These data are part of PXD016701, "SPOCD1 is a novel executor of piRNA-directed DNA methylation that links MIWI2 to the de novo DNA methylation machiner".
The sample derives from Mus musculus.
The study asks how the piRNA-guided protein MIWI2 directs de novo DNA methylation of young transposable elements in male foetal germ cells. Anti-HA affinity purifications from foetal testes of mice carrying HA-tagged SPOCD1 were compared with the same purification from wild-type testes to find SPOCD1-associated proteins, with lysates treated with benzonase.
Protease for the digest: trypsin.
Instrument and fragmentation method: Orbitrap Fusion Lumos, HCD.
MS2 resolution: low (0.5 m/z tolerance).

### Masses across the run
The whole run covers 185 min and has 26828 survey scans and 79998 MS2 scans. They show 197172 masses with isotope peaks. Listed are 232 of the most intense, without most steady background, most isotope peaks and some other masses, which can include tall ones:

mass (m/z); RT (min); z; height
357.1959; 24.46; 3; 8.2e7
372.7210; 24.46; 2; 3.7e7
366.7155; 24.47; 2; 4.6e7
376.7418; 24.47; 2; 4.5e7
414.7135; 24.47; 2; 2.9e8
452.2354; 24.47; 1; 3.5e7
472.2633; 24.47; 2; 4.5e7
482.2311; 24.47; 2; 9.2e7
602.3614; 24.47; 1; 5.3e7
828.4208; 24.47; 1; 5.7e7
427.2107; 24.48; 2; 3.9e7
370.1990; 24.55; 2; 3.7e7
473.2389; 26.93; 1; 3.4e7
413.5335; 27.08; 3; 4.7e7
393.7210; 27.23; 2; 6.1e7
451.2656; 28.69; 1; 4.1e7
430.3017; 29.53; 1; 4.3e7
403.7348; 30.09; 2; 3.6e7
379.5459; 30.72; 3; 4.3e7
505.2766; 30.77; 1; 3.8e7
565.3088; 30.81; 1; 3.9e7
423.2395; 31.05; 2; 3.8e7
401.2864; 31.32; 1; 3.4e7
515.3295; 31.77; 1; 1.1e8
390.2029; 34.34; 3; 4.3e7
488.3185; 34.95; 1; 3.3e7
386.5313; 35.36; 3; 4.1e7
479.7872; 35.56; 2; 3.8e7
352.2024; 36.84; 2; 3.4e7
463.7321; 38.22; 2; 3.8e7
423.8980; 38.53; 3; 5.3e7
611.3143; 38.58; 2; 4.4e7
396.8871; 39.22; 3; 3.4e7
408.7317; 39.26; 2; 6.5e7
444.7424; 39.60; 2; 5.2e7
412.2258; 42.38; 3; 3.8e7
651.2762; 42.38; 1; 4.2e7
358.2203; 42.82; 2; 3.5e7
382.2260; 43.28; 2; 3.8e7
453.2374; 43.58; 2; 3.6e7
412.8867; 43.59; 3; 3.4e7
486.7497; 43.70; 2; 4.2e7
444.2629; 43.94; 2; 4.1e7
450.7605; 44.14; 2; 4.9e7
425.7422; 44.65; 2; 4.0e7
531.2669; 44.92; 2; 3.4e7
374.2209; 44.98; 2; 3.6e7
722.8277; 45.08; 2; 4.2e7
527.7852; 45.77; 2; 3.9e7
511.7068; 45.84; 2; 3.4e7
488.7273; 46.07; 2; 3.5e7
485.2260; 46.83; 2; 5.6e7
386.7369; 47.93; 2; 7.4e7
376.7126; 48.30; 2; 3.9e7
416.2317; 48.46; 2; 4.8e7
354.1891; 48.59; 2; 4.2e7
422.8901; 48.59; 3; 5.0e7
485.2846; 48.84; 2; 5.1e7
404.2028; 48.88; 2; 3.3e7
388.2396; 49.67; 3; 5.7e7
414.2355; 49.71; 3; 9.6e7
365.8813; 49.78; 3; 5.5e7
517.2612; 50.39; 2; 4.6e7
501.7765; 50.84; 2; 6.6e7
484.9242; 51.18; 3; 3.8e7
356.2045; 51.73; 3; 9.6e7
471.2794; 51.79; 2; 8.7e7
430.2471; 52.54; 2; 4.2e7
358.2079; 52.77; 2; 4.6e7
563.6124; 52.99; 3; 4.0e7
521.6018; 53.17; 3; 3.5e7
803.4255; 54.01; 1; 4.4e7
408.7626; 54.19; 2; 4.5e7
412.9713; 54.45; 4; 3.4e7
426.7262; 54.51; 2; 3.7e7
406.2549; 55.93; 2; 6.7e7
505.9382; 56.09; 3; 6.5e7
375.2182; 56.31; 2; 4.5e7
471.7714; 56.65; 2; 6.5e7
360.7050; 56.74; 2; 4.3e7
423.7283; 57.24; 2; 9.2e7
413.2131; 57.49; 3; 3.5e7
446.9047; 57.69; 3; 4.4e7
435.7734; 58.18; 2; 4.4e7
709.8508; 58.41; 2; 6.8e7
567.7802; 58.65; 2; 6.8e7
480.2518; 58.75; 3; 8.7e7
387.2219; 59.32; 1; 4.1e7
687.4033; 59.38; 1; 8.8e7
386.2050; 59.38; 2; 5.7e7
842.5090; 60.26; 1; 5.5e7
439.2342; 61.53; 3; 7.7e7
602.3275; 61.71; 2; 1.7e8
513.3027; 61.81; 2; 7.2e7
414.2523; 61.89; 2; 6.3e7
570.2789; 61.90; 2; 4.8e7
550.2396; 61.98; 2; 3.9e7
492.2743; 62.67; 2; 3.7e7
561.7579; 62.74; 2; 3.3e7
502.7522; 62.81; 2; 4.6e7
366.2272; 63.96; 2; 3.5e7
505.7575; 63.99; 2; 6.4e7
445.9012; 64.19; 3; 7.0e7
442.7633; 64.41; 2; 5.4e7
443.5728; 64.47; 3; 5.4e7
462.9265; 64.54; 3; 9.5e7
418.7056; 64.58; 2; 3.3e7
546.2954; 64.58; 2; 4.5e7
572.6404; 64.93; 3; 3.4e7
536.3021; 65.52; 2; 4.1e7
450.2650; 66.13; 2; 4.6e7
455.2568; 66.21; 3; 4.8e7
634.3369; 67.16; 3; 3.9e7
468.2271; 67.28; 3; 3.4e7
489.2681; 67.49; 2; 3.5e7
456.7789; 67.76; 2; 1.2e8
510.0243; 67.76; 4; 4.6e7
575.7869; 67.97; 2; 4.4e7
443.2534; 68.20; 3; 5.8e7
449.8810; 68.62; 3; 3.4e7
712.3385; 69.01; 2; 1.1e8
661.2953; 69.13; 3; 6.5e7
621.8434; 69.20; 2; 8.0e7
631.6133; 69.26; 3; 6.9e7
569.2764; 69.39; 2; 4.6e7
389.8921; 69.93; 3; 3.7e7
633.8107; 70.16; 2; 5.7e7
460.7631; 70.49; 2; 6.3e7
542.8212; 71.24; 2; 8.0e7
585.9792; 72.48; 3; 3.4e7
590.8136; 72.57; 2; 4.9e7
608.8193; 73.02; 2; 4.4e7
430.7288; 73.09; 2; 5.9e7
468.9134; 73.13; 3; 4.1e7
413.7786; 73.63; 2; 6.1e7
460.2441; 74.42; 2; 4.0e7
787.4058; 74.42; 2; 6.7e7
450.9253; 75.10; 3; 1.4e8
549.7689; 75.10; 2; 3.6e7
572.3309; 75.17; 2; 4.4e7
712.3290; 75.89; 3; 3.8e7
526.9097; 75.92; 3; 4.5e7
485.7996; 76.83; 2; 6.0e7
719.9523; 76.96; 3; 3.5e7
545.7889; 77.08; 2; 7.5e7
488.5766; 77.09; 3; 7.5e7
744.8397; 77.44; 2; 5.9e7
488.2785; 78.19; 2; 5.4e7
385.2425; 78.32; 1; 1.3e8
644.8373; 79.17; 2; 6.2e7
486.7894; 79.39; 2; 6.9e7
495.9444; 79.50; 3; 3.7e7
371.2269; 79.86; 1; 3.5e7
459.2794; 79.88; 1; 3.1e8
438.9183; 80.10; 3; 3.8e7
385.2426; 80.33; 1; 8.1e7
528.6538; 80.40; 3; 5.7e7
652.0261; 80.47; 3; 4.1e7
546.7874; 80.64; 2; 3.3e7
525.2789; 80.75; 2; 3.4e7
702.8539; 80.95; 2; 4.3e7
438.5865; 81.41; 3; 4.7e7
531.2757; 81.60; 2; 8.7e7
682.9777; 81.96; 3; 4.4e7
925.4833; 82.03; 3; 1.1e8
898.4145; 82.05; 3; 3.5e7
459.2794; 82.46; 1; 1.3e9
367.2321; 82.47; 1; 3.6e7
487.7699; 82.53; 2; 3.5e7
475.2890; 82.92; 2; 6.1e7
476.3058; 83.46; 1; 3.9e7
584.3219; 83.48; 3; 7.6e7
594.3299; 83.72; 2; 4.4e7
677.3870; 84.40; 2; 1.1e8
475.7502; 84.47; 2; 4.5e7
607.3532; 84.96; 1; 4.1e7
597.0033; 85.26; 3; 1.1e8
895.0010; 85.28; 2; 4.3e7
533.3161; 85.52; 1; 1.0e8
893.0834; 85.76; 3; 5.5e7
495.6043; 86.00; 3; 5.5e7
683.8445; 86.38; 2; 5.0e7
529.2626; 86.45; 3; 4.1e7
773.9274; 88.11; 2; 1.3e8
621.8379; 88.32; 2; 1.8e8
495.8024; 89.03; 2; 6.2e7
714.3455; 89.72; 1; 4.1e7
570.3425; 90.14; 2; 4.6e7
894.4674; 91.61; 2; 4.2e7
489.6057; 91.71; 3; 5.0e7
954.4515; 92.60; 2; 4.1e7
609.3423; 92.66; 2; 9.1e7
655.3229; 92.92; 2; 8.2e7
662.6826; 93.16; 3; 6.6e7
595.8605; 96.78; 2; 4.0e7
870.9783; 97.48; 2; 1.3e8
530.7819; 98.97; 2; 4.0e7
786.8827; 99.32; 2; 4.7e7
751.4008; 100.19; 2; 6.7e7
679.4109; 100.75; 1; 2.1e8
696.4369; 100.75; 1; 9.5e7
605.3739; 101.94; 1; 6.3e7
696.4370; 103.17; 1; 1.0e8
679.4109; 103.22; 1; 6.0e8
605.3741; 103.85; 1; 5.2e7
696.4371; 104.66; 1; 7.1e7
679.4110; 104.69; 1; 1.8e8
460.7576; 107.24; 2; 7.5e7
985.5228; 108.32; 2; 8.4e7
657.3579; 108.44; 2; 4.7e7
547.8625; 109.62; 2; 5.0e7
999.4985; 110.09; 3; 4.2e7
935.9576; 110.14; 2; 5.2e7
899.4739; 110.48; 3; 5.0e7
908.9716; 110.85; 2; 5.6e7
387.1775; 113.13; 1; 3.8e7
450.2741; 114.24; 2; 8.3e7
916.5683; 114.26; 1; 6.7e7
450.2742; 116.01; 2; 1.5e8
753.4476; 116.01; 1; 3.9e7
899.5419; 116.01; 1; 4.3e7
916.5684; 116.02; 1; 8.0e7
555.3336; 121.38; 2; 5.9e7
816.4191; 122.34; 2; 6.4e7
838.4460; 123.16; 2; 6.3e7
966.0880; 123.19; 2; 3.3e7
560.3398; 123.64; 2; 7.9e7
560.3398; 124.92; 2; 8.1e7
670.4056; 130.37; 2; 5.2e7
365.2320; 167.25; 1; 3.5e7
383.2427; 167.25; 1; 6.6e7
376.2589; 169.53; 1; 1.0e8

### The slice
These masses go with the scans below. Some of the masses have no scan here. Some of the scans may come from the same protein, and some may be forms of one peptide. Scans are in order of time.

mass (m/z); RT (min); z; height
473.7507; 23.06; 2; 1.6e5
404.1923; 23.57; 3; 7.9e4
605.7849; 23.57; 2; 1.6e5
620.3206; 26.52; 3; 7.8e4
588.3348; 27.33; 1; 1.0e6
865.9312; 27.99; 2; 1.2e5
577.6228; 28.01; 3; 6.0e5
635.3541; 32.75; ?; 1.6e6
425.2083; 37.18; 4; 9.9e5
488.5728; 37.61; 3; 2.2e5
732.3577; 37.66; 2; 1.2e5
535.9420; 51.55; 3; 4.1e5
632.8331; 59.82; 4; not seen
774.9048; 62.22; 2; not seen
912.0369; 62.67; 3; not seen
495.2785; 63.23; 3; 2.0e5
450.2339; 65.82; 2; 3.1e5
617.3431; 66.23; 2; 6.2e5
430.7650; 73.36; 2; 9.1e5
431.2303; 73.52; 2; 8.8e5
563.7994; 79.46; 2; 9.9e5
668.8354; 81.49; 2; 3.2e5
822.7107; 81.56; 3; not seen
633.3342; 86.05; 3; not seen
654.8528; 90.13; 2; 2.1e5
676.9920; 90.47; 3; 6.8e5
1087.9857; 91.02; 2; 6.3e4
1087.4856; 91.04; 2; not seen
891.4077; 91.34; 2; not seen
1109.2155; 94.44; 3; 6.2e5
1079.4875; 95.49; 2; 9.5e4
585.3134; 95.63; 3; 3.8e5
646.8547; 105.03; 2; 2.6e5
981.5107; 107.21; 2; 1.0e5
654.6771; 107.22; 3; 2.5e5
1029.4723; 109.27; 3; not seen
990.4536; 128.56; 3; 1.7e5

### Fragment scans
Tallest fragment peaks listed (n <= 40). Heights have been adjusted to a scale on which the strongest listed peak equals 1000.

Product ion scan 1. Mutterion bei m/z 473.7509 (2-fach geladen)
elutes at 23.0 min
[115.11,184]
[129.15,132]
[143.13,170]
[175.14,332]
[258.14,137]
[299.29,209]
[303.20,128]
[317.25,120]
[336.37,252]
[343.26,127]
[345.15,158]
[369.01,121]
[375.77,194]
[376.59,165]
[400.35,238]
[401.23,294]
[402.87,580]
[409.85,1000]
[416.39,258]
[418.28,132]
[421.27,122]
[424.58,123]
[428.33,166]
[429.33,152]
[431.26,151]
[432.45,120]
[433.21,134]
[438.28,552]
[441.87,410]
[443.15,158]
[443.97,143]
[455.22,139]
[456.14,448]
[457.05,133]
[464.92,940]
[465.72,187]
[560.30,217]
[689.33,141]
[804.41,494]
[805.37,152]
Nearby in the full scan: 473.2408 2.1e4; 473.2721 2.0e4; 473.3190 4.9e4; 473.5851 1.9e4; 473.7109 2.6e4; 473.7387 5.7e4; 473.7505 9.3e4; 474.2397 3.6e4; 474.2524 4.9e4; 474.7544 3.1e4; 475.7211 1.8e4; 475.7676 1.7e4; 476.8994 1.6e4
Explained peaks:
mz,ion
175.14,y1 +R
303.20,y2 +K
431.26,y3 +K
560.30,y4 +E
689.33,y5 +E
345.15,y5(2+)
804.41,y6 +D
402.87,y6(2+)
438.28,y7(2+) +A
143.13,b2 +AA
258.14,b3 +D
115.11,a2
464.92,precursor-H2O(2+)
805.37,y6 13C
Shortlist: {"AADEEKKR": 0.99}

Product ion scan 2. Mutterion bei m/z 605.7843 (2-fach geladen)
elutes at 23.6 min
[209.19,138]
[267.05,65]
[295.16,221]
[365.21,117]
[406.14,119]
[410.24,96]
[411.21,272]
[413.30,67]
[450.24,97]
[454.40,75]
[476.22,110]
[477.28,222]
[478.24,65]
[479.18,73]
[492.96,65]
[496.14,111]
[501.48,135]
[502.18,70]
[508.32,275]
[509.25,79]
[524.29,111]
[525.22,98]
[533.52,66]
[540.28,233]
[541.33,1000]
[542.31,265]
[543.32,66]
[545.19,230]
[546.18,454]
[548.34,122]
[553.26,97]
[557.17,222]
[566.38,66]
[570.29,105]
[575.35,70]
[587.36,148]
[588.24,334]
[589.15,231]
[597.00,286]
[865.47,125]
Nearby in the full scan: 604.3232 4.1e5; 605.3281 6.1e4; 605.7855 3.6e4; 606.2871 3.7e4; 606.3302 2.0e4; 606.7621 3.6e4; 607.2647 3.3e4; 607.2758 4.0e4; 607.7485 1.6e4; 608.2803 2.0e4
Explained peaks:
mz,ion
533.52,y4
865.47,y7 +TAC[+57.0215]
570.29,y9(2+) +HH
209.19,b2 +AH
492.96,y8-H2O(2+)
597.00,precursor-H2O(2+)
Shortlist: {"AHHTAC[+57.0215]KEEK": 0.90}

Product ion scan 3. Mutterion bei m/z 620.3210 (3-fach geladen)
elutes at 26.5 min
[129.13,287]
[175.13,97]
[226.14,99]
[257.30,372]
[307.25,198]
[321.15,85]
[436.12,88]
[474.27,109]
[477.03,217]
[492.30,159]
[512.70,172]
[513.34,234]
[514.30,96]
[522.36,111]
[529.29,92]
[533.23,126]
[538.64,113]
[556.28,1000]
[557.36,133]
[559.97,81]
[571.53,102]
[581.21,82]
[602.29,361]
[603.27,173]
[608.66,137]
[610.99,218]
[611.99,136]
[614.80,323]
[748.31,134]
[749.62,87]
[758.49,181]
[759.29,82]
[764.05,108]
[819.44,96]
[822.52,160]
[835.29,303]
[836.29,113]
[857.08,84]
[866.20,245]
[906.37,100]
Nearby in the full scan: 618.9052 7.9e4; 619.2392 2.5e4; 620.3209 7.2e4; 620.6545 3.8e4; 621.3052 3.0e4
Explained peaks:
mz,ion
321.15,y3 +SSK
436.12,y4 +D
533.23,y5 +P
748.31,y8 +GSA
835.29,y9 +S
906.37,y10 +A
758.49,y16(2+)
822.52,y17(2+) +K
866.20,y18(2+) +S
512.70,b10(2+)
556.28,b11(2+) +S
129.13,y1-H2O
857.08,b18(2+) or y18-H2O(2+)
836.29,y9 13C
Shortlist: {"KSKPKPASEASGSAPDSSK": 0.99}

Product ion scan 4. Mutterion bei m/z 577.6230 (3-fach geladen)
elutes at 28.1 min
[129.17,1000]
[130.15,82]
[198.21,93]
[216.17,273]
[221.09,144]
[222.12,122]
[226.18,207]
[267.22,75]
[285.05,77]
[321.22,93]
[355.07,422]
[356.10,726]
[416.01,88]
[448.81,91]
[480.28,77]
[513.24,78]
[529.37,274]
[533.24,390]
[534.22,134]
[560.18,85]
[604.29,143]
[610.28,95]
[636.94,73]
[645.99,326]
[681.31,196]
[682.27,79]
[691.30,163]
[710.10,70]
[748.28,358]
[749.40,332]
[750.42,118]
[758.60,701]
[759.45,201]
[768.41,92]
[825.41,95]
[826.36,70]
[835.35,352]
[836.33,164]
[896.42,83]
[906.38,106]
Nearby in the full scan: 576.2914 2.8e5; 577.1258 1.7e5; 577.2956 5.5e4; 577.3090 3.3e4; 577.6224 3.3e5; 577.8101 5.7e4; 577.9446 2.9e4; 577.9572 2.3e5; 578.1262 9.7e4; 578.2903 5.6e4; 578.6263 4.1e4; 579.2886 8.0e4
Against scan 3, the neutral mass is about 128.09 Da lighter. The peaks in common include scan 3's y3, y5, y8, y9, y10 and y16(2+). Moved by the same mass, divided by the ion's charge: that scan's b10(2+) to 448.81 (b9(2+) here).
Explained peaks:
mz,ion
321.22,y3 +SSK
533.24,y5 +PD
267.22,y5(2+)
604.29,y6 +A
691.30,y7 +S
748.28,y8 +G
835.35,y9 +S
906.38,y10 +A
645.99,y14(2+)
710.10,y15(2+) +K
758.60,y16(2+) +P
216.17,b2 +SK
221.09,b4(2+) +PK
825.41,b8
896.42,b9 +A
448.81,b9(2+)
129.17,y1-H2O
636.94,y14-H2O(2+)
285.05,a3
534.22,y5 13C
836.33,y9 13C
Shortlist: {"SKPKPASEASGSAPDSSK": 0.99}

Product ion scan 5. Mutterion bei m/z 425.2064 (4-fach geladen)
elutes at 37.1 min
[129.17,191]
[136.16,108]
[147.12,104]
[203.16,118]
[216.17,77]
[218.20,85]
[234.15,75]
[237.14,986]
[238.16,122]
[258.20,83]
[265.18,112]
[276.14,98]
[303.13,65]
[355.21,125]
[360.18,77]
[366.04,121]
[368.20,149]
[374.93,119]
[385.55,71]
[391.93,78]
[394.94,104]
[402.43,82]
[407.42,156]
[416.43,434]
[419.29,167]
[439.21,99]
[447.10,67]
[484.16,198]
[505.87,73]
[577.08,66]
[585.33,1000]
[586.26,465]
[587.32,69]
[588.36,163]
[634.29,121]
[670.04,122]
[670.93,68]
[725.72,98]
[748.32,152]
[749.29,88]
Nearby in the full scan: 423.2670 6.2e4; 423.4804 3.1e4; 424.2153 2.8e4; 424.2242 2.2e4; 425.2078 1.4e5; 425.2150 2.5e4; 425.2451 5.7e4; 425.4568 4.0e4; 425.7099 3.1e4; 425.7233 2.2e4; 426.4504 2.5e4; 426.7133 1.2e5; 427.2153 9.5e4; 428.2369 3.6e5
Explained peaks:
mz,ion
147.12,y1 +K
303.13,y2 +R
505.87,y8(2+)
585.33,y9(2+) +C[+57.0215]
670.04,y11(2+) +PA
447.10,y11(3+)
360.18,b4
129.17,y1-H2O
439.21,b5-H2O
Shortlist: {"SGSQPAC[+57.0215]LDHVQDRK": 0.98}

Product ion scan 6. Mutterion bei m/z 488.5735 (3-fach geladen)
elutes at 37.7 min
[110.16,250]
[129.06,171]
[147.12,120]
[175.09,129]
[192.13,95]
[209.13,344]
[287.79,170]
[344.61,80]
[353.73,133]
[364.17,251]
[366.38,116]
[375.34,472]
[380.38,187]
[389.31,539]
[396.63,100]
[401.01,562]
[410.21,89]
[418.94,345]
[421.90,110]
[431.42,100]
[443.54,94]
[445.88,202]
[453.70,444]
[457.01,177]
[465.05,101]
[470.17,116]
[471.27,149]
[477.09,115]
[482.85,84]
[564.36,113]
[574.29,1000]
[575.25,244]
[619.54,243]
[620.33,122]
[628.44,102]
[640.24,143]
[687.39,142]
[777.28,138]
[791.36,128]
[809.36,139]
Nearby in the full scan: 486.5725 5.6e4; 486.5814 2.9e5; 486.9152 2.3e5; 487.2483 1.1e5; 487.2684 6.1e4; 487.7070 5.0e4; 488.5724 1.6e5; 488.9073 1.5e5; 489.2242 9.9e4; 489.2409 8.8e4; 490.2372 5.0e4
Explained peaks:
mz,ion
147.12,y1 +K
364.17,y3 +GC[+57.0215]
574.29,y5 +PI
287.79,y5(2+)
687.39,y6 +L
564.36,y10(2+)
628.44,y11(2+) +Q
465.05,y12(3+) +H
209.13,b2 +AH
640.24,b6
777.28,b7 +H
389.31,b7(2+)
445.88,b8(2+) +L
129.06,y1-H2O
482.85,precursor-H2O(3+)
110.16,immonium H
575.25,y5 13C
Shortlist: {"AHQSESHLPIGC[+57.0215]K": 0.99}

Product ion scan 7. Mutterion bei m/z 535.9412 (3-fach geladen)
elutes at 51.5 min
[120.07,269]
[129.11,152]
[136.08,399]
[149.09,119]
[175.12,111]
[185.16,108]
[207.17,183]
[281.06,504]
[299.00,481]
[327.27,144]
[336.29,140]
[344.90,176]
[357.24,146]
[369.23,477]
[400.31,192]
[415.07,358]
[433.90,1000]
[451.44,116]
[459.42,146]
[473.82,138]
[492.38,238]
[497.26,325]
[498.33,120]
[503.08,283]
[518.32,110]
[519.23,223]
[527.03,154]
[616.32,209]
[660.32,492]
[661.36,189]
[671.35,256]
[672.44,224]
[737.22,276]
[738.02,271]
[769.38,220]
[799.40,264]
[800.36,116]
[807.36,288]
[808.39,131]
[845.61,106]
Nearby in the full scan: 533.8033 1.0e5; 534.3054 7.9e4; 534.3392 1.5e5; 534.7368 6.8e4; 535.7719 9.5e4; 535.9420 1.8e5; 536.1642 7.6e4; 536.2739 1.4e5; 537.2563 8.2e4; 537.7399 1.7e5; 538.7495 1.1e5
Explained peaks:
mz,ion
175.12,y1 +R
369.23,y3 +PP
185.16,y3(2+)
497.26,y4 +Q
660.32,y5 +Y
807.36,y6 +F
671.35,b6
336.29,b6(2+)
799.40,b7 +Q
400.31,b7(2+)
473.82,b8(2+) +F
327.27,b6-H2O(2+) or b3-H2O
120.07,immonium F
136.08,immonium Y
498.33,y4 13C
661.36,y5 13C
800.36,b7 13C
808.39,y6 13C
Shortlist: {"STRPTQQFYQPPR": 0.99}

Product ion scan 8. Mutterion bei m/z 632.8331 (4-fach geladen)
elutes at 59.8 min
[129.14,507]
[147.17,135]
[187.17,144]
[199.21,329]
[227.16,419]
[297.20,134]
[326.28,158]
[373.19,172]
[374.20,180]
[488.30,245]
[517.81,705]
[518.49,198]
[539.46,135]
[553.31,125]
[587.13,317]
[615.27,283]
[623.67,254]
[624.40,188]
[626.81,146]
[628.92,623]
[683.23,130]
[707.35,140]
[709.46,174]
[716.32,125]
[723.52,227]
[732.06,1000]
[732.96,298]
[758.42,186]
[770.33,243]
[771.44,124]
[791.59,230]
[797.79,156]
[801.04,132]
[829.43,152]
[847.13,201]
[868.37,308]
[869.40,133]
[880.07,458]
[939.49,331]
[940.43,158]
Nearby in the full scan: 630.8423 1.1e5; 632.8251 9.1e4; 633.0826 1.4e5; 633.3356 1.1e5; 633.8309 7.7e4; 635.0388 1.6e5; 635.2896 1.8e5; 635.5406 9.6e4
Explained peaks:
mz,ion
707.35,y5
683.23,y11(2+)
732.06,y12(2+) +P
880.07,y15(2+) +PAK
587.13,y15(3+)
801.04,y21(3+)
770.33,b7
847.13,b16(2+)
326.28,b3-NH3
553.31,b5-NH3
771.44,b7 13C
Shortlist: {"KTLQVSLPAKPANDNDEFEKQR": 0.90}

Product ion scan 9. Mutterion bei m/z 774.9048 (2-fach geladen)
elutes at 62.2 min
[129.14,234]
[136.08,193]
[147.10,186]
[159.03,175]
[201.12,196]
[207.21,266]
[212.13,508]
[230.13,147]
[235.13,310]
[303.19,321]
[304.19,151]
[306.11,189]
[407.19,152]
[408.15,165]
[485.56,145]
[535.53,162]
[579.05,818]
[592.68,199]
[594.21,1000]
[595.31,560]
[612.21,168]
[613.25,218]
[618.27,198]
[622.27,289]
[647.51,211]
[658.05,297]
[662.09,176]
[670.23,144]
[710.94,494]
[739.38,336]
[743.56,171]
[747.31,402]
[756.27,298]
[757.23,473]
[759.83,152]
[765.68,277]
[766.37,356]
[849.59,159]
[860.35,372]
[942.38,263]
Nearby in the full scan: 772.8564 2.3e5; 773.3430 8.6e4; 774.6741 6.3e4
Explained peaks:
mz,ion
303.19,y3 +GAR
618.27,y6 +SID
747.31,y7 +E
860.35,y8 +L
579.05,y11(2+) +PAK
622.27,y12(2+) +S
658.05,y13(2+) +A
739.38,y14(2+) +Y
235.13,b2 +AY
306.11,b3 +A
207.21,a2
765.68,precursor-H2O(2+)
136.08,immonium Y
Shortlist: {"AYASPAKLESIDGAR": 0.99}

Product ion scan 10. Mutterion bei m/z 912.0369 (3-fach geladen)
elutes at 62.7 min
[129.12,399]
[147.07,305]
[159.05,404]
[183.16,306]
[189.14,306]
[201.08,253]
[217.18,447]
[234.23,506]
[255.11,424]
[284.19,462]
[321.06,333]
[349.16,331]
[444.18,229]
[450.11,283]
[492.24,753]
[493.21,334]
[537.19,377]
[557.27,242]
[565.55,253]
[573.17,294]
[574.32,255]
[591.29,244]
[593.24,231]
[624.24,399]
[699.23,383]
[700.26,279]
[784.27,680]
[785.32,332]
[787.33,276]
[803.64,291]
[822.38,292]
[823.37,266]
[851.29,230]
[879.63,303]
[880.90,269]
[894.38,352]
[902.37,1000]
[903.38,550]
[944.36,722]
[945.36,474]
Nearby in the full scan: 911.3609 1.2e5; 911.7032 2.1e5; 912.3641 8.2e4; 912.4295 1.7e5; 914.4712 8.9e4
Explained peaks:
mz,ion
147.07,y1 +K
234.23,y2 +S
349.16,y3 +D
450.11,y4 +T
537.19,y5 +S
624.24,y6 +S
784.27,y7 +C[+57.0215]
944.36,y8 +C[+57.0215]
565.55,y9(2+) +W
787.33,b7
902.37,b8 +D
593.24,b11(2+) +PAD
129.12,y1-H2O
189.14,a2
159.05,immonium W
785.32,y7 13C
903.38,b8 13C
945.36,y8 13C
Shortlist: {"SELEKEADPADESGGSWC[+57.0215]C[+57.0215]SSTDSK selected as M+2": 0.99}

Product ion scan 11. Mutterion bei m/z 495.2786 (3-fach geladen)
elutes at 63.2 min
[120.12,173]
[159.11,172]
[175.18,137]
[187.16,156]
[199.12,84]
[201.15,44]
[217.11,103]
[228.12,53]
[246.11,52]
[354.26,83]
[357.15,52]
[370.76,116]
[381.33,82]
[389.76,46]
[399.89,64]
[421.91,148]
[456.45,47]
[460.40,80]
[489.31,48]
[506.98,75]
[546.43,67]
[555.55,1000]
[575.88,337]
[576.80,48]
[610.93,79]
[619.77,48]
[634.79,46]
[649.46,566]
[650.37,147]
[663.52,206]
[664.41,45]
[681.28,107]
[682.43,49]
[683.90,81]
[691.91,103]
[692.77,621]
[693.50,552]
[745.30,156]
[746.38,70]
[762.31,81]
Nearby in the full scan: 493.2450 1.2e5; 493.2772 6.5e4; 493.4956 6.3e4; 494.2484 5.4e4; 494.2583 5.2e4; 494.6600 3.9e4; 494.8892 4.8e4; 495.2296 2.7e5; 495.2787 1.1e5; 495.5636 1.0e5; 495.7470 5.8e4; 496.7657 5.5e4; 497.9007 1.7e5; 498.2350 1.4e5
Explained peaks:
mz,ion
175.18,y1 +R
399.89,y7(2+)
456.45,y8(2+) +L
506.98,y9(2+) +T
555.55,y10(2+) +P
370.76,y10(3+)
619.77,y11(2+) +E
663.52,y12(2+) +S
691.91,y13(2+) +G
159.11,b2 +TG
246.11,b3 +S
693.50,y6-H2O
546.43,y10-H2O(2+)
610.93,y11-H2O(2+)
228.12,b3-H2O
357.15,b4-H2O
Shortlist: {"TGSEPTLSPALVRR": 0.99}

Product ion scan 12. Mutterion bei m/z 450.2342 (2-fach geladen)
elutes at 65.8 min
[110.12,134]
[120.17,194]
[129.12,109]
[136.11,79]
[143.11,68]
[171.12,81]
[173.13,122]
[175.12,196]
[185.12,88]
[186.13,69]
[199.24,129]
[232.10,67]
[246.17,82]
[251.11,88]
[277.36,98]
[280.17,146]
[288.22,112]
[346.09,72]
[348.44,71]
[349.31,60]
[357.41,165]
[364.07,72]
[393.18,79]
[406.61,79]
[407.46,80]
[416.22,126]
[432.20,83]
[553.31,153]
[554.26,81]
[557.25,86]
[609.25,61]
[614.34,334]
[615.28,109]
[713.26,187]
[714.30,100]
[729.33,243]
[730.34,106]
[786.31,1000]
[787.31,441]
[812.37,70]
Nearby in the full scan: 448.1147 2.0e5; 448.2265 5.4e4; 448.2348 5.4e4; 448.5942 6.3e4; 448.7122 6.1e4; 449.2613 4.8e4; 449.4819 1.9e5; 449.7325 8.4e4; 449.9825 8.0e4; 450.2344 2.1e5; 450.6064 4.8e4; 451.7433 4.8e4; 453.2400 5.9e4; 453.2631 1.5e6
Explained peaks:
mz,ion
175.12,y1 +R
288.22,y2 +L
614.34,y4 +YY
729.33,y5 +D
786.31,y6 +G
171.12,b2 +IG
143.11,a2
136.11,immonium Y
615.28,y4 13C
730.34,y5 13C
787.31,y6 13C
Shortlist: {"IGDYYLR": 0.85}

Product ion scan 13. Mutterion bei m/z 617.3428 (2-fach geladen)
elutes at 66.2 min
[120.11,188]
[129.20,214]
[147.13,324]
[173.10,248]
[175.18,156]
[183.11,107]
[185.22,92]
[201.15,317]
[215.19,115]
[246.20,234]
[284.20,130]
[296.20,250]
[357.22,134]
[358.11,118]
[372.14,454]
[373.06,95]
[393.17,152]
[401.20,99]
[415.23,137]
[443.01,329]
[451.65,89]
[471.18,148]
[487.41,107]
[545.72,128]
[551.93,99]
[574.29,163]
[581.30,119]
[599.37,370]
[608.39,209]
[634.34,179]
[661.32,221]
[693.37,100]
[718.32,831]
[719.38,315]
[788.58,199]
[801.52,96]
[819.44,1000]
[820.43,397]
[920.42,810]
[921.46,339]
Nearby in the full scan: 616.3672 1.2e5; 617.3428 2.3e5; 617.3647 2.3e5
Explained peaks:
mz,ion
175.18,y1 +R
246.20,y2 +A
487.41,y4 +IQ
574.29,y5 +S
661.32,y6 +S
718.32,y7 +G
819.44,y8 +T
920.42,y9 +T
201.15,b2 +LS
415.23,b4 +LT
357.22,y3-NH3
551.93,y11-H2O(2+)
183.11,b2-H2O
296.20,b3-H2O
173.10,a2
608.39,precursor-H2O(2+)
719.38,y7 13C
820.43,y8 13C
921.46,y9 13C
Shortlist: {"LSLTTGSSIQAR": 0.99}

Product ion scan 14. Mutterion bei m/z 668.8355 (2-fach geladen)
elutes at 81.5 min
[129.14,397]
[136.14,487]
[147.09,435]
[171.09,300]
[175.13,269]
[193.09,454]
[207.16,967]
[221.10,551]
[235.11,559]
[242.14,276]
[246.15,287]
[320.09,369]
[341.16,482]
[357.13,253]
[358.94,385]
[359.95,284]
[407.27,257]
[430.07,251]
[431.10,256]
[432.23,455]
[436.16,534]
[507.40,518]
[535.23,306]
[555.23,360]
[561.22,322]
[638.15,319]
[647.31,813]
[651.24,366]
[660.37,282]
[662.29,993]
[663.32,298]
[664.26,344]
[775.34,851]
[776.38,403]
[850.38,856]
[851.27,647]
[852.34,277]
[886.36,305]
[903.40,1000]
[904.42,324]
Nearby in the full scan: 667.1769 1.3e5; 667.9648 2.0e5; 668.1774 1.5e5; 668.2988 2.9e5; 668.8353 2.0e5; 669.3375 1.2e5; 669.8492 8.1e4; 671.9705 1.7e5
Explained peaks:
mz,ion
175.13,y1 +R
246.15,y2 +A
432.23,y3 +W
561.22,y4 +E
662.29,y5 +T
775.34,y6 +L
903.40,y7 +Q
235.11,b2 +AY
207.16,a2
136.14,immonium Y
663.32,y5 13C
904.42,y7 13C
Shortlist: {"AYAQQLTEWAR": 0.99}

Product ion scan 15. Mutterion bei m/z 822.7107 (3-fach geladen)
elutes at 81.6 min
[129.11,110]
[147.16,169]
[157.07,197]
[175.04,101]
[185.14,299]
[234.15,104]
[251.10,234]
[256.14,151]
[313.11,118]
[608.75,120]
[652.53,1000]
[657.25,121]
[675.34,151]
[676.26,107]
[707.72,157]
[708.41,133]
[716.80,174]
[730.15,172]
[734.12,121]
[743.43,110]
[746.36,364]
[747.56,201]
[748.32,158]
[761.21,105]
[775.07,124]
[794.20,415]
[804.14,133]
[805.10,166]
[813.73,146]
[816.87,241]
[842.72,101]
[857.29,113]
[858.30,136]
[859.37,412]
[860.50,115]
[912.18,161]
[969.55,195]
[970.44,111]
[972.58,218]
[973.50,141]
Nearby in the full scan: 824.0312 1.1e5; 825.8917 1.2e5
Explained peaks:
mz,ion
175.04,y1 +R
675.34,y6
746.36,y7 +A
859.37,y8 +I
972.58,y9 +L
652.53,y12(2+) +PPH
716.80,y13(2+) +E
912.18,y16(2+) +C[+57.0215]DD
969.55,y17(2+) +D
794.20,y22(3+)
185.14,b2 +SP
256.14,b3 +A
313.11,b4 +G
157.07,a2 or y1-H2O
804.14,b15(2+) or b8
816.87,precursor-H2O(3+)
860.50,y8 13C
973.50,y9 13C
Shortlist: {"SPAGSEDC[+57.0215]DDEPPHLIALSSVNR": 0.99}

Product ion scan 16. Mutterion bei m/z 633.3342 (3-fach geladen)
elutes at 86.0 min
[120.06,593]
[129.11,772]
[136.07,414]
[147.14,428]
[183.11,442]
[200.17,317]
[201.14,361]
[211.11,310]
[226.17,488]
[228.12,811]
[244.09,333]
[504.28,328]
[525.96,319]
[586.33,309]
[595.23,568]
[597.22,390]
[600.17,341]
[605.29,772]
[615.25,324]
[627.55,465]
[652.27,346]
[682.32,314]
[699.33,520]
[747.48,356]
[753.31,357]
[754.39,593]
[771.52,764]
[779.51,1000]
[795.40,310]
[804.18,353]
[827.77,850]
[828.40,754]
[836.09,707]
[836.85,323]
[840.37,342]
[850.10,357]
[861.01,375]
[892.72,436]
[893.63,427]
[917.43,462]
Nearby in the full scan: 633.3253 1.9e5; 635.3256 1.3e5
Explained peaks:
mz,ion
147.14,y1 +K
597.22,y5
840.37,y7 +DK
600.17,y10(2+) +VLF
771.52,y13(2+) +NN[+0.9840]L
827.77,y14(2+) +L
595.23,y15(3+) +K
244.09,b2 +DK
586.33,b5 +LNN[+0.9840]
699.33,b6 +L
129.11,y1-H2O
627.55,precursor-H2O(3+)
120.06,immonium F
136.07,immonium Y
Shortlist: {"DKLNN[+0.9840]LVLFDKATYDK": 0.50, "DKLN[+0.9840]NLVLFDKATYDK": 0.50}
Localization is not certain.

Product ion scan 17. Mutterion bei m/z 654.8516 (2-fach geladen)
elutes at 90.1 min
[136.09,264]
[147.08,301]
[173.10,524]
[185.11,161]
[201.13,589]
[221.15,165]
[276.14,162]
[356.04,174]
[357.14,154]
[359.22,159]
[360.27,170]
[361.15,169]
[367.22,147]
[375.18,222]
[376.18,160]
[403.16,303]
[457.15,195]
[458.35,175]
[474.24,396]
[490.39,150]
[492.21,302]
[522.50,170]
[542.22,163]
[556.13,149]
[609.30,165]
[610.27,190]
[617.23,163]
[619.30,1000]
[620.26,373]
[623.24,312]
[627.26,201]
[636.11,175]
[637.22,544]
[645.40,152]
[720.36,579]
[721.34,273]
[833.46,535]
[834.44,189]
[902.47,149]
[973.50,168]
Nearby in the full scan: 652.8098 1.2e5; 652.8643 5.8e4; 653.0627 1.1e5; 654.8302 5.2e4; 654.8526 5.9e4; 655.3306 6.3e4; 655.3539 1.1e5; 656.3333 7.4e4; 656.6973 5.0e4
Explained peaks:
mz,ion
359.22,y3 +IAR
619.30,y5 +PY
720.36,y6 +T
833.46,y7 +L
201.13,b2 +SL
173.10,a2
136.09,immonium Y
620.26,y5 13C
721.34,y6 13C
834.44,y7 13C
Shortlist: {"SLAGM[+15.9949]LTPYIAR": 0.99}

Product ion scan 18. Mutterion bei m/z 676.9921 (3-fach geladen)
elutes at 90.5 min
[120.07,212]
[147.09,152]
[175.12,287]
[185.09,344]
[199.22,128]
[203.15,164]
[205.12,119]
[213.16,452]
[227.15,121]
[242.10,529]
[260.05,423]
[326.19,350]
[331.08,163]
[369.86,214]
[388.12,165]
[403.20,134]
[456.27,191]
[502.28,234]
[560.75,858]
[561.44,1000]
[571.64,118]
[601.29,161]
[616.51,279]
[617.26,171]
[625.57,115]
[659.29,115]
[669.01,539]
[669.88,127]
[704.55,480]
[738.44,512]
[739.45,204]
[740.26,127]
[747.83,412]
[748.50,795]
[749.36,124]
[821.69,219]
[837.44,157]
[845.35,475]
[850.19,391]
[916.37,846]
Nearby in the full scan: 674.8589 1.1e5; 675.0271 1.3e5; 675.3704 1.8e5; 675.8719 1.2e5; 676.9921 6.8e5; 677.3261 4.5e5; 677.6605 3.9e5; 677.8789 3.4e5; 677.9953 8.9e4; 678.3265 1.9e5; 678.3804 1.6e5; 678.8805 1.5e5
Explained peaks:
mz,ion
175.12,y1 +R
403.20,y3 +LD
502.28,y4 +V
601.29,y5 +V
738.44,y6 +H
369.86,y6(2+)
837.44,y7 +V
560.75,y10(2+) +PDA
625.57,y11(2+) +E
669.01,y12(2+) +S
704.55,y13(2+) +A
747.83,y14(2+) +S
821.69,y15(2+) +F
850.19,y16(2+) +G
203.15,b2 +DS
260.05,b3 +G
331.08,b4 +A
388.12,b5 +G
616.51,y11-H2O(2+)
185.09,b2-H2O
242.10,b3-H2O
120.07,immonium F
739.45,y6 13C
Shortlist: {"DSGAGFSASEPDAVHVVLDR": 0.99}

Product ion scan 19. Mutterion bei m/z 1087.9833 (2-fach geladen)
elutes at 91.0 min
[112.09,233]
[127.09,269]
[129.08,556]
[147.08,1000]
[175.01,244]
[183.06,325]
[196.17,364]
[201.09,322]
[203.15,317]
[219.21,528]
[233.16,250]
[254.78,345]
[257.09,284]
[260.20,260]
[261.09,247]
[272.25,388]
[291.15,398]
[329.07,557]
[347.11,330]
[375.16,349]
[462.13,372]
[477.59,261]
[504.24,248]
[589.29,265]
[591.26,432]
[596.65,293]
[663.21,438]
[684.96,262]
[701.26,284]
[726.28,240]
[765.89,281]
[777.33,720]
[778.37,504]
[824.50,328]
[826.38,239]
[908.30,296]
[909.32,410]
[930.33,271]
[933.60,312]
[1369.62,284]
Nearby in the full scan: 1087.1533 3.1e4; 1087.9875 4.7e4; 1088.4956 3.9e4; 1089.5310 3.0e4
Explained peaks:
mz,ion
175.01,y1 +R
591.26,y5
777.33,y6 +W
908.30,y7 +M
684.96,y11(2+)
261.09,b2 +M[+15.9949]L
375.16,b3 +N
462.13,b4 +S
233.16,a2
347.11,a3
1369.62,a12
Shortlist: {"M[+15.9949]LNSNTESPYLMWNNSTR selected as M+1": 0.90}

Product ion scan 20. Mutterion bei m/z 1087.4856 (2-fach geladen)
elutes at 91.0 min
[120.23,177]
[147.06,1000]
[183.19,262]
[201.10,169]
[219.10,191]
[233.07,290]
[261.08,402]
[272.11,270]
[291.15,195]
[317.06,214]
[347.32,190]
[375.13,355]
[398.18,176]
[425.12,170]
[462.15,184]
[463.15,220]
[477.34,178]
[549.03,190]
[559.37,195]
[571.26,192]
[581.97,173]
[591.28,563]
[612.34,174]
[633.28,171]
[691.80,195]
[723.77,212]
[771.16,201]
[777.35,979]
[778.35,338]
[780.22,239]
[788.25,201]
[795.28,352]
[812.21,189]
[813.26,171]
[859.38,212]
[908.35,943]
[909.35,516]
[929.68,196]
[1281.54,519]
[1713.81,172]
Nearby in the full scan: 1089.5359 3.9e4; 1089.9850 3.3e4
Explained peaks:
mz,ion
477.34,y4
591.28,y5 +N
777.35,y6 +W
908.35,y7 +M
1281.54,y10 +PYL
261.08,b2 +M[+15.9949]L
375.13,b3 +N
462.15,b4 +S
788.25,b7-H2O
233.07,a2
778.35,y6 13C
909.35,y7 13C
Shortlist: {"M[+15.9949]LNSNTESPYLMWNNSTR": 0.90}

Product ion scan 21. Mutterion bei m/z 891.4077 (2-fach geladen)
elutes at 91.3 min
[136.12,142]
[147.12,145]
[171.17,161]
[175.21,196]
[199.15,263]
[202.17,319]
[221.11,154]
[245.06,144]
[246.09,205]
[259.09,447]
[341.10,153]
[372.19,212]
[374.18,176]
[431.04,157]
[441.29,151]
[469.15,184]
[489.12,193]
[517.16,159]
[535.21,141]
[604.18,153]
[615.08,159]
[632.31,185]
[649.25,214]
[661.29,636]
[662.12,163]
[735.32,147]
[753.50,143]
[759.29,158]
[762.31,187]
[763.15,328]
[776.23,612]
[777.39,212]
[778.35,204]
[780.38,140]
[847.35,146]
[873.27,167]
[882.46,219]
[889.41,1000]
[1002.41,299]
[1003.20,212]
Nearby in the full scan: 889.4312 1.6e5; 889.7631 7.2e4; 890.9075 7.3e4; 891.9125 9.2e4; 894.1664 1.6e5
Explained peaks:
mz,ion
175.21,y1 +R
246.09,y2 +A
374.18,y3 +Q
489.12,y4 +D
604.18,y5 +D
661.29,y6 +G
776.23,y7 +D
889.41,y8 +L
1002.41,y9 +I
202.17,b2 +NS
259.09,b3 +G
372.19,b4 +I
649.25,b6 +NY
780.38,b7 +M
759.29,y7-NH3
753.50,y13-H2O(2+)
469.15,b5-NH3
632.31,b6-NH3
762.31,b7-H2O
882.46,precursor-H2O(2+)
136.12,immonium Y
662.12,y6 13C
777.39,y7 13C
Shortlist: {"NSGINYMILDGDDQAR": 0.99}

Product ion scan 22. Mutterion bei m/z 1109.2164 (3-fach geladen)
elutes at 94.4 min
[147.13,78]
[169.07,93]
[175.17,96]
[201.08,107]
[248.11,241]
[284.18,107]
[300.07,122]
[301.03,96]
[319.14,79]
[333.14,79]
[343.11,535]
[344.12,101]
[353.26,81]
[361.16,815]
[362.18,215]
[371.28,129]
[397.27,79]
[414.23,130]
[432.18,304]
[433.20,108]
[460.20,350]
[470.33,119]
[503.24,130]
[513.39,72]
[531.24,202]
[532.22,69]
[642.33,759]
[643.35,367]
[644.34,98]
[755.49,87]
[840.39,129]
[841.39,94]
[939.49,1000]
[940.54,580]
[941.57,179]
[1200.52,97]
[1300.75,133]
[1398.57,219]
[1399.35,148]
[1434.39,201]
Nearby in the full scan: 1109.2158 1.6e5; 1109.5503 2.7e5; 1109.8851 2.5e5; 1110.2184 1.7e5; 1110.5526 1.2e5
Explained peaks:
mz,ion
175.17,y1 +R
642.33,y6
755.49,y7 +L
939.49,y9 +PS
1200.52,y26(2+)
1398.57,y30(2+)
248.11,b2 +C[+57.0215]S
361.16,b3 +L
460.20,b4 +V
531.24,b5 +A
343.11,b3-H2O
513.39,b5-H2O
333.14,a3
432.18,a4
503.24,a5
470.33,y9(2+) or y4-H2O
362.18,b3 13C
532.22,b5 13C
643.35,y6 13C
940.54,y9 13C
Shortlist: {"C[+57.0215]SLVAPVSLSGPSDGSAASSSPDASVPSLPGANKR": 0.90}

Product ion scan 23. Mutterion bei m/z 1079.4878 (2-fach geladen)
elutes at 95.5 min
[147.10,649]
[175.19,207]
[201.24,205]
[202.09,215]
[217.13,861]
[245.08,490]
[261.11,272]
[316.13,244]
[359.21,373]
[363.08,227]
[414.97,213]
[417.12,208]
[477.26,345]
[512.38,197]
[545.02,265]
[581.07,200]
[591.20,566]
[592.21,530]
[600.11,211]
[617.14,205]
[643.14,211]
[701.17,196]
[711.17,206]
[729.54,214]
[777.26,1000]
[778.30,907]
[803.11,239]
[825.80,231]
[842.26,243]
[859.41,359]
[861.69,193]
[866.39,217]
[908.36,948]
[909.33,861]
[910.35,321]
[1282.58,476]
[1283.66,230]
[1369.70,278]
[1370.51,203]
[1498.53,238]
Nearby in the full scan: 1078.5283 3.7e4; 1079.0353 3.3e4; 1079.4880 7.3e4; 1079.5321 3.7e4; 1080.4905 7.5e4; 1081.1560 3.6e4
Relative to scan 20, the neutral mass is about 16.00 Da lighter. The peaks in common include scan 20's y4, y5, y6 and y7. Shifted by that mass: that scan's b2 to 245.08, b3 to 359.21.
Explained peaks:
mz,ion
175.19,y1 +R
363.08,y3 +ST
477.26,y4 +N
591.20,y5 +N
777.26,y6 +W
908.36,y7 +M
245.08,b2 +ML
359.21,b3 +N
643.14,b6-H2O
859.41,b8-H2O
217.13,a2
Shortlist: {"MLNSNTESPYLMWNNSTR": 0.90}

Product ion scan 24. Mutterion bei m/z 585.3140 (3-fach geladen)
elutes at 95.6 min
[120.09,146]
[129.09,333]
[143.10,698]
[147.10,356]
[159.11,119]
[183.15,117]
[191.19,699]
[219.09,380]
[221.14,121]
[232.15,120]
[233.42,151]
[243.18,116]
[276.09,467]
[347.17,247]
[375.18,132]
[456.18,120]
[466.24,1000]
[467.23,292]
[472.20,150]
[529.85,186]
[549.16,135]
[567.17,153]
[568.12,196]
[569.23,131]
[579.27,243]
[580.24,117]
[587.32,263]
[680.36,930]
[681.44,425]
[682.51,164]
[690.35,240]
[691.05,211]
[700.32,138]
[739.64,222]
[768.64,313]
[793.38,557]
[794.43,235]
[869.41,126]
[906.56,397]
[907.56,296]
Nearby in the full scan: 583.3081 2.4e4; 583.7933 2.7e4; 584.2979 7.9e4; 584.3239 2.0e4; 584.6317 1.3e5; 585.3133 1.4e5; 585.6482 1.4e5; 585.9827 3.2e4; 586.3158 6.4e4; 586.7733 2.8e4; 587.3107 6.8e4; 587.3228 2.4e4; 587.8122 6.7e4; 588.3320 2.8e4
Explained peaks:
mz,ion
232.15,y2 +GR
466.24,y4 +PH
680.36,y6 +TL
793.38,y7 +I
906.56,y8 +L
690.35,y13(2+)
768.64,y15(2+) +GV
219.09,b2 +SM
276.09,b3 +G
375.18,b4 +V
549.16,b6 +SS
472.20,b10-H2O(2+)
191.19,a2
347.17,a4
467.23,y4 13C
681.44,y6 13C
794.43,y7 13C
907.56,y8 13C
Shortlist: {"SMGVSSGLELITLPHGR": 0.99}

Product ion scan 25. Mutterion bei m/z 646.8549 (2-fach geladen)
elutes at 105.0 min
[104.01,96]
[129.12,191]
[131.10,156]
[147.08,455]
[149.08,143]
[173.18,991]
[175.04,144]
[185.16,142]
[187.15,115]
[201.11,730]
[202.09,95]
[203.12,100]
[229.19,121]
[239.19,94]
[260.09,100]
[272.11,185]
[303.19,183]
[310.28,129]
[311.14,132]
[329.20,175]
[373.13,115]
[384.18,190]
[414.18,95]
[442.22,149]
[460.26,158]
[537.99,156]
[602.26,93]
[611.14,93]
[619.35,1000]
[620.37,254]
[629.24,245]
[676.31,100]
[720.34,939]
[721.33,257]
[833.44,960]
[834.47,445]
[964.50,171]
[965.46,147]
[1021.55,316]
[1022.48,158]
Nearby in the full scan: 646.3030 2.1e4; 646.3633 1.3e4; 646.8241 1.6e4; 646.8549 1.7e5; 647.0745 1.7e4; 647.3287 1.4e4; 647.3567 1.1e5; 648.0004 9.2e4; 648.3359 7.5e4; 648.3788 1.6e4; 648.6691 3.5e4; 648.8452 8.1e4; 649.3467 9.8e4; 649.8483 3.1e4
Compared with scan 17, this peptide measures about 15.99 Da lighter. Recurring here: scan 17's b2, y5, y6 and y7.
Explained peaks:
mz,ion
175.04,y1 +R
619.35,y5
720.34,y6 +T
833.44,y7 +L
964.50,y8 +M
1021.55,y9 +G
201.11,b2 +SL
272.11,b3 +A
329.20,b4 +G
460.26,b5 +M
229.19,y2-NH3
602.26,y5-NH3
311.14,b4-H2O
442.22,b5-H2O
173.18,a2
104.01,immonium M
620.37,y5 13C
721.33,y6 13C
834.47,y7 13C
1022.48,y9 13C
Shortlist: {"SLAGMLTPYIAR": 0.99}

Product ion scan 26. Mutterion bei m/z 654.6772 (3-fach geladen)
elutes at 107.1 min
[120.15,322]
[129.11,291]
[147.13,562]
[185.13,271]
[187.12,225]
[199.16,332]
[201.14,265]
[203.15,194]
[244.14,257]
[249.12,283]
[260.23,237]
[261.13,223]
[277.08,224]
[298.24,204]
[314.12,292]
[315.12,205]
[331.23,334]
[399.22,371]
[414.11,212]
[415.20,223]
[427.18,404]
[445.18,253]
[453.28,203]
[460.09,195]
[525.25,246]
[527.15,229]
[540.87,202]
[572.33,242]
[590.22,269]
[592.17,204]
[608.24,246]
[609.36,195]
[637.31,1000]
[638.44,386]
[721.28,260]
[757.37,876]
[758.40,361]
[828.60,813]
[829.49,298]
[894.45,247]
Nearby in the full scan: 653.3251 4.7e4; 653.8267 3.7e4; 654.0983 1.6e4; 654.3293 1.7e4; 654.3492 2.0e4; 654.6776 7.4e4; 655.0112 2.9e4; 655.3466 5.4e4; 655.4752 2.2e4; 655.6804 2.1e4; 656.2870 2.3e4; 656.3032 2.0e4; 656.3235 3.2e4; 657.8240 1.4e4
Explained peaks:
mz,ion
147.13,y1 +K
260.23,y2 +L
331.23,y3 +A
572.33,y5 +QL
757.37,y7 +GQ
828.60,y8 +A
445.18,b4
608.24,b5 +Y
721.28,b6 +I
129.11,y1-H2O
314.12,b3-H2O
427.18,b4-H2O
590.22,b5-H2O
758.40,y7 13C
829.49,y8 13C
Shortlist: {"ESDIYIVANEAGQQLALK": 0.99}

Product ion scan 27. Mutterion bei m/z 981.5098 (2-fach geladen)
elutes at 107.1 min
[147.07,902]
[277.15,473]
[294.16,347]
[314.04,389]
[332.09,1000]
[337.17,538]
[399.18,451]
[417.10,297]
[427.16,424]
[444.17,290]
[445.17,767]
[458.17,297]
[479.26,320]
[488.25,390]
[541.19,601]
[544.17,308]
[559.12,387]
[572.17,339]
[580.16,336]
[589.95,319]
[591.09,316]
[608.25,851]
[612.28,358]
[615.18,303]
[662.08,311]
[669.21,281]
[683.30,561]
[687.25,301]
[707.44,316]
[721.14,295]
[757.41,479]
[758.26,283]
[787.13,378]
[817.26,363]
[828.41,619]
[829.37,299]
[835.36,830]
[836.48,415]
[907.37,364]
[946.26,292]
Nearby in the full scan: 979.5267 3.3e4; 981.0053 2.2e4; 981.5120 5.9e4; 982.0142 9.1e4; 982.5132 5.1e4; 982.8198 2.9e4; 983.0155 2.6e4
Same neutral mass as scan 26, at another charge and at about the same time. Recurring here: that scan's b4, b5, b6, y1, y7 and y8.
Explained peaks:
mz,ion
147.07,y1 +K
444.17,y4 +LAL
757.41,y7 +GQQ
828.41,y8 +A
479.26,y9(2+) +E
332.09,b3 +ESD
445.17,b4 +I
608.25,b5 +Y
721.14,b6 +I
314.04,b3-H2O
427.16,b4-H2O
417.10,a4
758.26,y7 13C
829.37,y8 13C
Shortlist: {"ESDIYIVANEAGQQLALK": 0.99}

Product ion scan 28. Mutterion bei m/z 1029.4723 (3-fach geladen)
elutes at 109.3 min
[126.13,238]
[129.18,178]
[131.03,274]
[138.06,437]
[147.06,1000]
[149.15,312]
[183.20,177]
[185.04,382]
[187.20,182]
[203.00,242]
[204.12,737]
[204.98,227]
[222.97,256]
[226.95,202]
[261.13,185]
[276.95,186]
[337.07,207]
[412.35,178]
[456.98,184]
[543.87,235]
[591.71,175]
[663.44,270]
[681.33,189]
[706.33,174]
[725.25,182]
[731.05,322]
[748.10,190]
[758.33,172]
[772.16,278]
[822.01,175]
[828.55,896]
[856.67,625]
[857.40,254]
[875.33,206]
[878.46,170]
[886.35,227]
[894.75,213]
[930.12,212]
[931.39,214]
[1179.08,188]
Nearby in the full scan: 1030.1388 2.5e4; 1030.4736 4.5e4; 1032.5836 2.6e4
Explained peaks: -
Shortlist: not identified

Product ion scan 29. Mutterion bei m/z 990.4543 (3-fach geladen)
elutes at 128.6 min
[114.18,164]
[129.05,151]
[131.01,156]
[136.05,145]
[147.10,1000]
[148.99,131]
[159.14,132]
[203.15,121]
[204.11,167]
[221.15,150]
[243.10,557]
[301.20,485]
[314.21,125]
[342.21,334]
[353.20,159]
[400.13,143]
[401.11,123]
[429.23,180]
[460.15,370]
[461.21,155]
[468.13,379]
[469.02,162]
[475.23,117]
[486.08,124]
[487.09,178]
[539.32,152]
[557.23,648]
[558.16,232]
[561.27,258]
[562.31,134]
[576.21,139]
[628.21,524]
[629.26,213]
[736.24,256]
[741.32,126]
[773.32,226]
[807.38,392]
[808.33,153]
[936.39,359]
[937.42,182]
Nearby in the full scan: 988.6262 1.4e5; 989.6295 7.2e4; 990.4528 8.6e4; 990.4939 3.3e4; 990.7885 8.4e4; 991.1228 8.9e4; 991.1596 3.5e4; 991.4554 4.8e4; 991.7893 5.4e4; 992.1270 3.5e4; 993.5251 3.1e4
Explained peaks:
mz,ion
147.10,y1 +K
204.11,y2 +G
301.20,y3 +P
475.23,y5 +SS
576.21,y6 +T
736.24,y7 +C[+57.0215]
807.38,y8 +A
936.39,y9 +E
114.18,b1 +[+42.0106]-A
243.10,b2 +E
342.21,b3 +V
429.23,b4 +S
486.08,b5 +G
557.23,b6 +A
628.21,b7 +A
741.32,b8 +L
129.05,y1-H2O
539.32,b6-H2O
314.21,a3
136.05,immonium Y
159.14,immonium W
558.16,b6 13C
629.26,b7 13C
808.33,y8 13C
937.42,y9 13C
Shortlist: {"[+42.0106]-AEVSGAALSQAGWYLSDEGVEAC[+57.0215]TSSPGK": 0.99}

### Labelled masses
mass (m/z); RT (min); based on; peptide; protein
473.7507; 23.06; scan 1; AADEEKKR; Swap70
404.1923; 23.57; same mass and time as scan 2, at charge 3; AHHTAC[+57.0215]KEEK; Pacsin2
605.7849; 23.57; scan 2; AHHTAC[+57.0215]KEEK; Pacsin2
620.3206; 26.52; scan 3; KSKPKPASEASGSAPDSSK; Spats2
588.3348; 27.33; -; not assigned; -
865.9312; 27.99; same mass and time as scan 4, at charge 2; SKPKPASEASGSAPDSSK; Spats2
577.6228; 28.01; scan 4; SKPKPASEASGSAPDSSK; Spats2
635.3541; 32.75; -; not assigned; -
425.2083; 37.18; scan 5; SGSQPAC[+57.0215]LDHVQDRK; Bcar3
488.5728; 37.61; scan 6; AHQSESHLPIGC[+57.0215]K; Bcar3
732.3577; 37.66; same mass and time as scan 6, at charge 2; AHQSESHLPIGC[+57.0215]K; Bcar3
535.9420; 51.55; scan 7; STRPTQQFYQPPR; Tdrd3
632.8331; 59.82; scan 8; KTLQVSLPAKPANDNDEFEKQR; Tdrd3
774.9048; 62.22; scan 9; AYASPAKLESIDGAR; Gatd1
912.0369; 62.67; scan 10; SELEKEADPADESGGSWC[+57.0215]C[+57.0215]SSTDSK selected as M+2; Riok2
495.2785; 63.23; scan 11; TGSEPTLSPALVRR; Bcar3
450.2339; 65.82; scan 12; IGDYYLR; Dnajc13
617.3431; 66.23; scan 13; LSLTTGSSIQAR; Bcar3
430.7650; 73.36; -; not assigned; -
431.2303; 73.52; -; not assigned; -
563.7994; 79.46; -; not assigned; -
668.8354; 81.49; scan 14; AYAQQLTEWAR; Pacsin2
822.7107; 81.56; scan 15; SPAGSEDC[+57.0215]DDEPPHLIALSSVNR; Riok2
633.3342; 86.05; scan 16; DKLNN[+0.9840]LVLFDKATYDK (site uncertain); Rps25
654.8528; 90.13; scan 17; SLAGM[+15.9949]LTPYIAR; Dnajc13
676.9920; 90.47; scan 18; DSGAGFSASEPDAVHVVLDR; Gatd1
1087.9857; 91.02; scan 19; M[+15.9949]LNSNTESPYLMWNNSTR selected as M+1; Dnajc13
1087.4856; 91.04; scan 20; M[+15.9949]LNSNTESPYLMWNNSTR; Dnajc13
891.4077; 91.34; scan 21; NSGINYMILDGDDQAR; Bcar3
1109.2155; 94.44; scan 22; C[+57.0215]SLVAPVSLSGPSDGSAASSSPDASVPSLPGANKR; Spats2
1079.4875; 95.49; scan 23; MLNSNTESPYLMWNNSTR; Dnajc13
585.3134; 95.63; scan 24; SMGVSSGLELITLPHGR; Bcar3
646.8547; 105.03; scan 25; SLAGMLTPYIAR; Dnajc13
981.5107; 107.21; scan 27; ESDIYIVANEAGQQLALK; Riok2
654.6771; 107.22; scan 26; ESDIYIVANEAGQQLALK; Riok2
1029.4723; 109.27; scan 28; not assigned; -
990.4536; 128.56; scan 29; [+42.0106]-AEVSGAALSQAGWYLSDEGVEAC[+57.0215]TSSPGK; Tdrd3

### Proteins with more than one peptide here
- Scans 2 and 14: 2 peptides of Protein kinase C and casein kinase substrate in neurons protein 2 (Pacsin2, Q9WVE8). These scans cover residues 54-64 and 158-167 of its 486 residues.
- Scans 3, 4 and 22: 3 peptides of Spermatogenesis-associated serine-rich protein 2 (Spats2, Q8K1N4). These scans cover residues 93-111 and 384-418 of its 545 residues.
- Scans 5, 6, 11, 13, 21 and 24: 6 peptides of Breast cancer anti-estrogen resistance protein 3 homolog (Bcar3, Q9QZK2). These scans cover residues 283-294, 310-324, 330-342, 363-376, 465-480 and 571-587 of its 820 residues.
- Scans 7, 8 and 29: 3 peptides of Tudor domain-containing protein 3 (Tdrd3, Q91W18). These scans cover residues 2-30, 206-227 and 728-740 of its 743 residues.
- Scans 9 and 18: 2 peptides of Glutamine amidotransferase-like class 1 domain-containing protein 1 (Gatd1, Q8BFQ8). These scans cover residues 71-85 and 175-194 of its 220 residues.
- Scans 10, 15, 26 and 27: 3 peptides of Serine/threonine-protein kinase RIO2 (Riok2, Q9CQS5). These scans cover residues 106-123, 350-374 and 433-455 of its 547 residues.
- Scans 12, 17, 19, 20, 23 and 25: 3 peptides of DnaJ heat shock protein family (Hsp40) member C13 (Dnajc13, D4AFX7). These scans cover residues 832-838, 1613-1624 and 1637-1654 of its 2248 residues.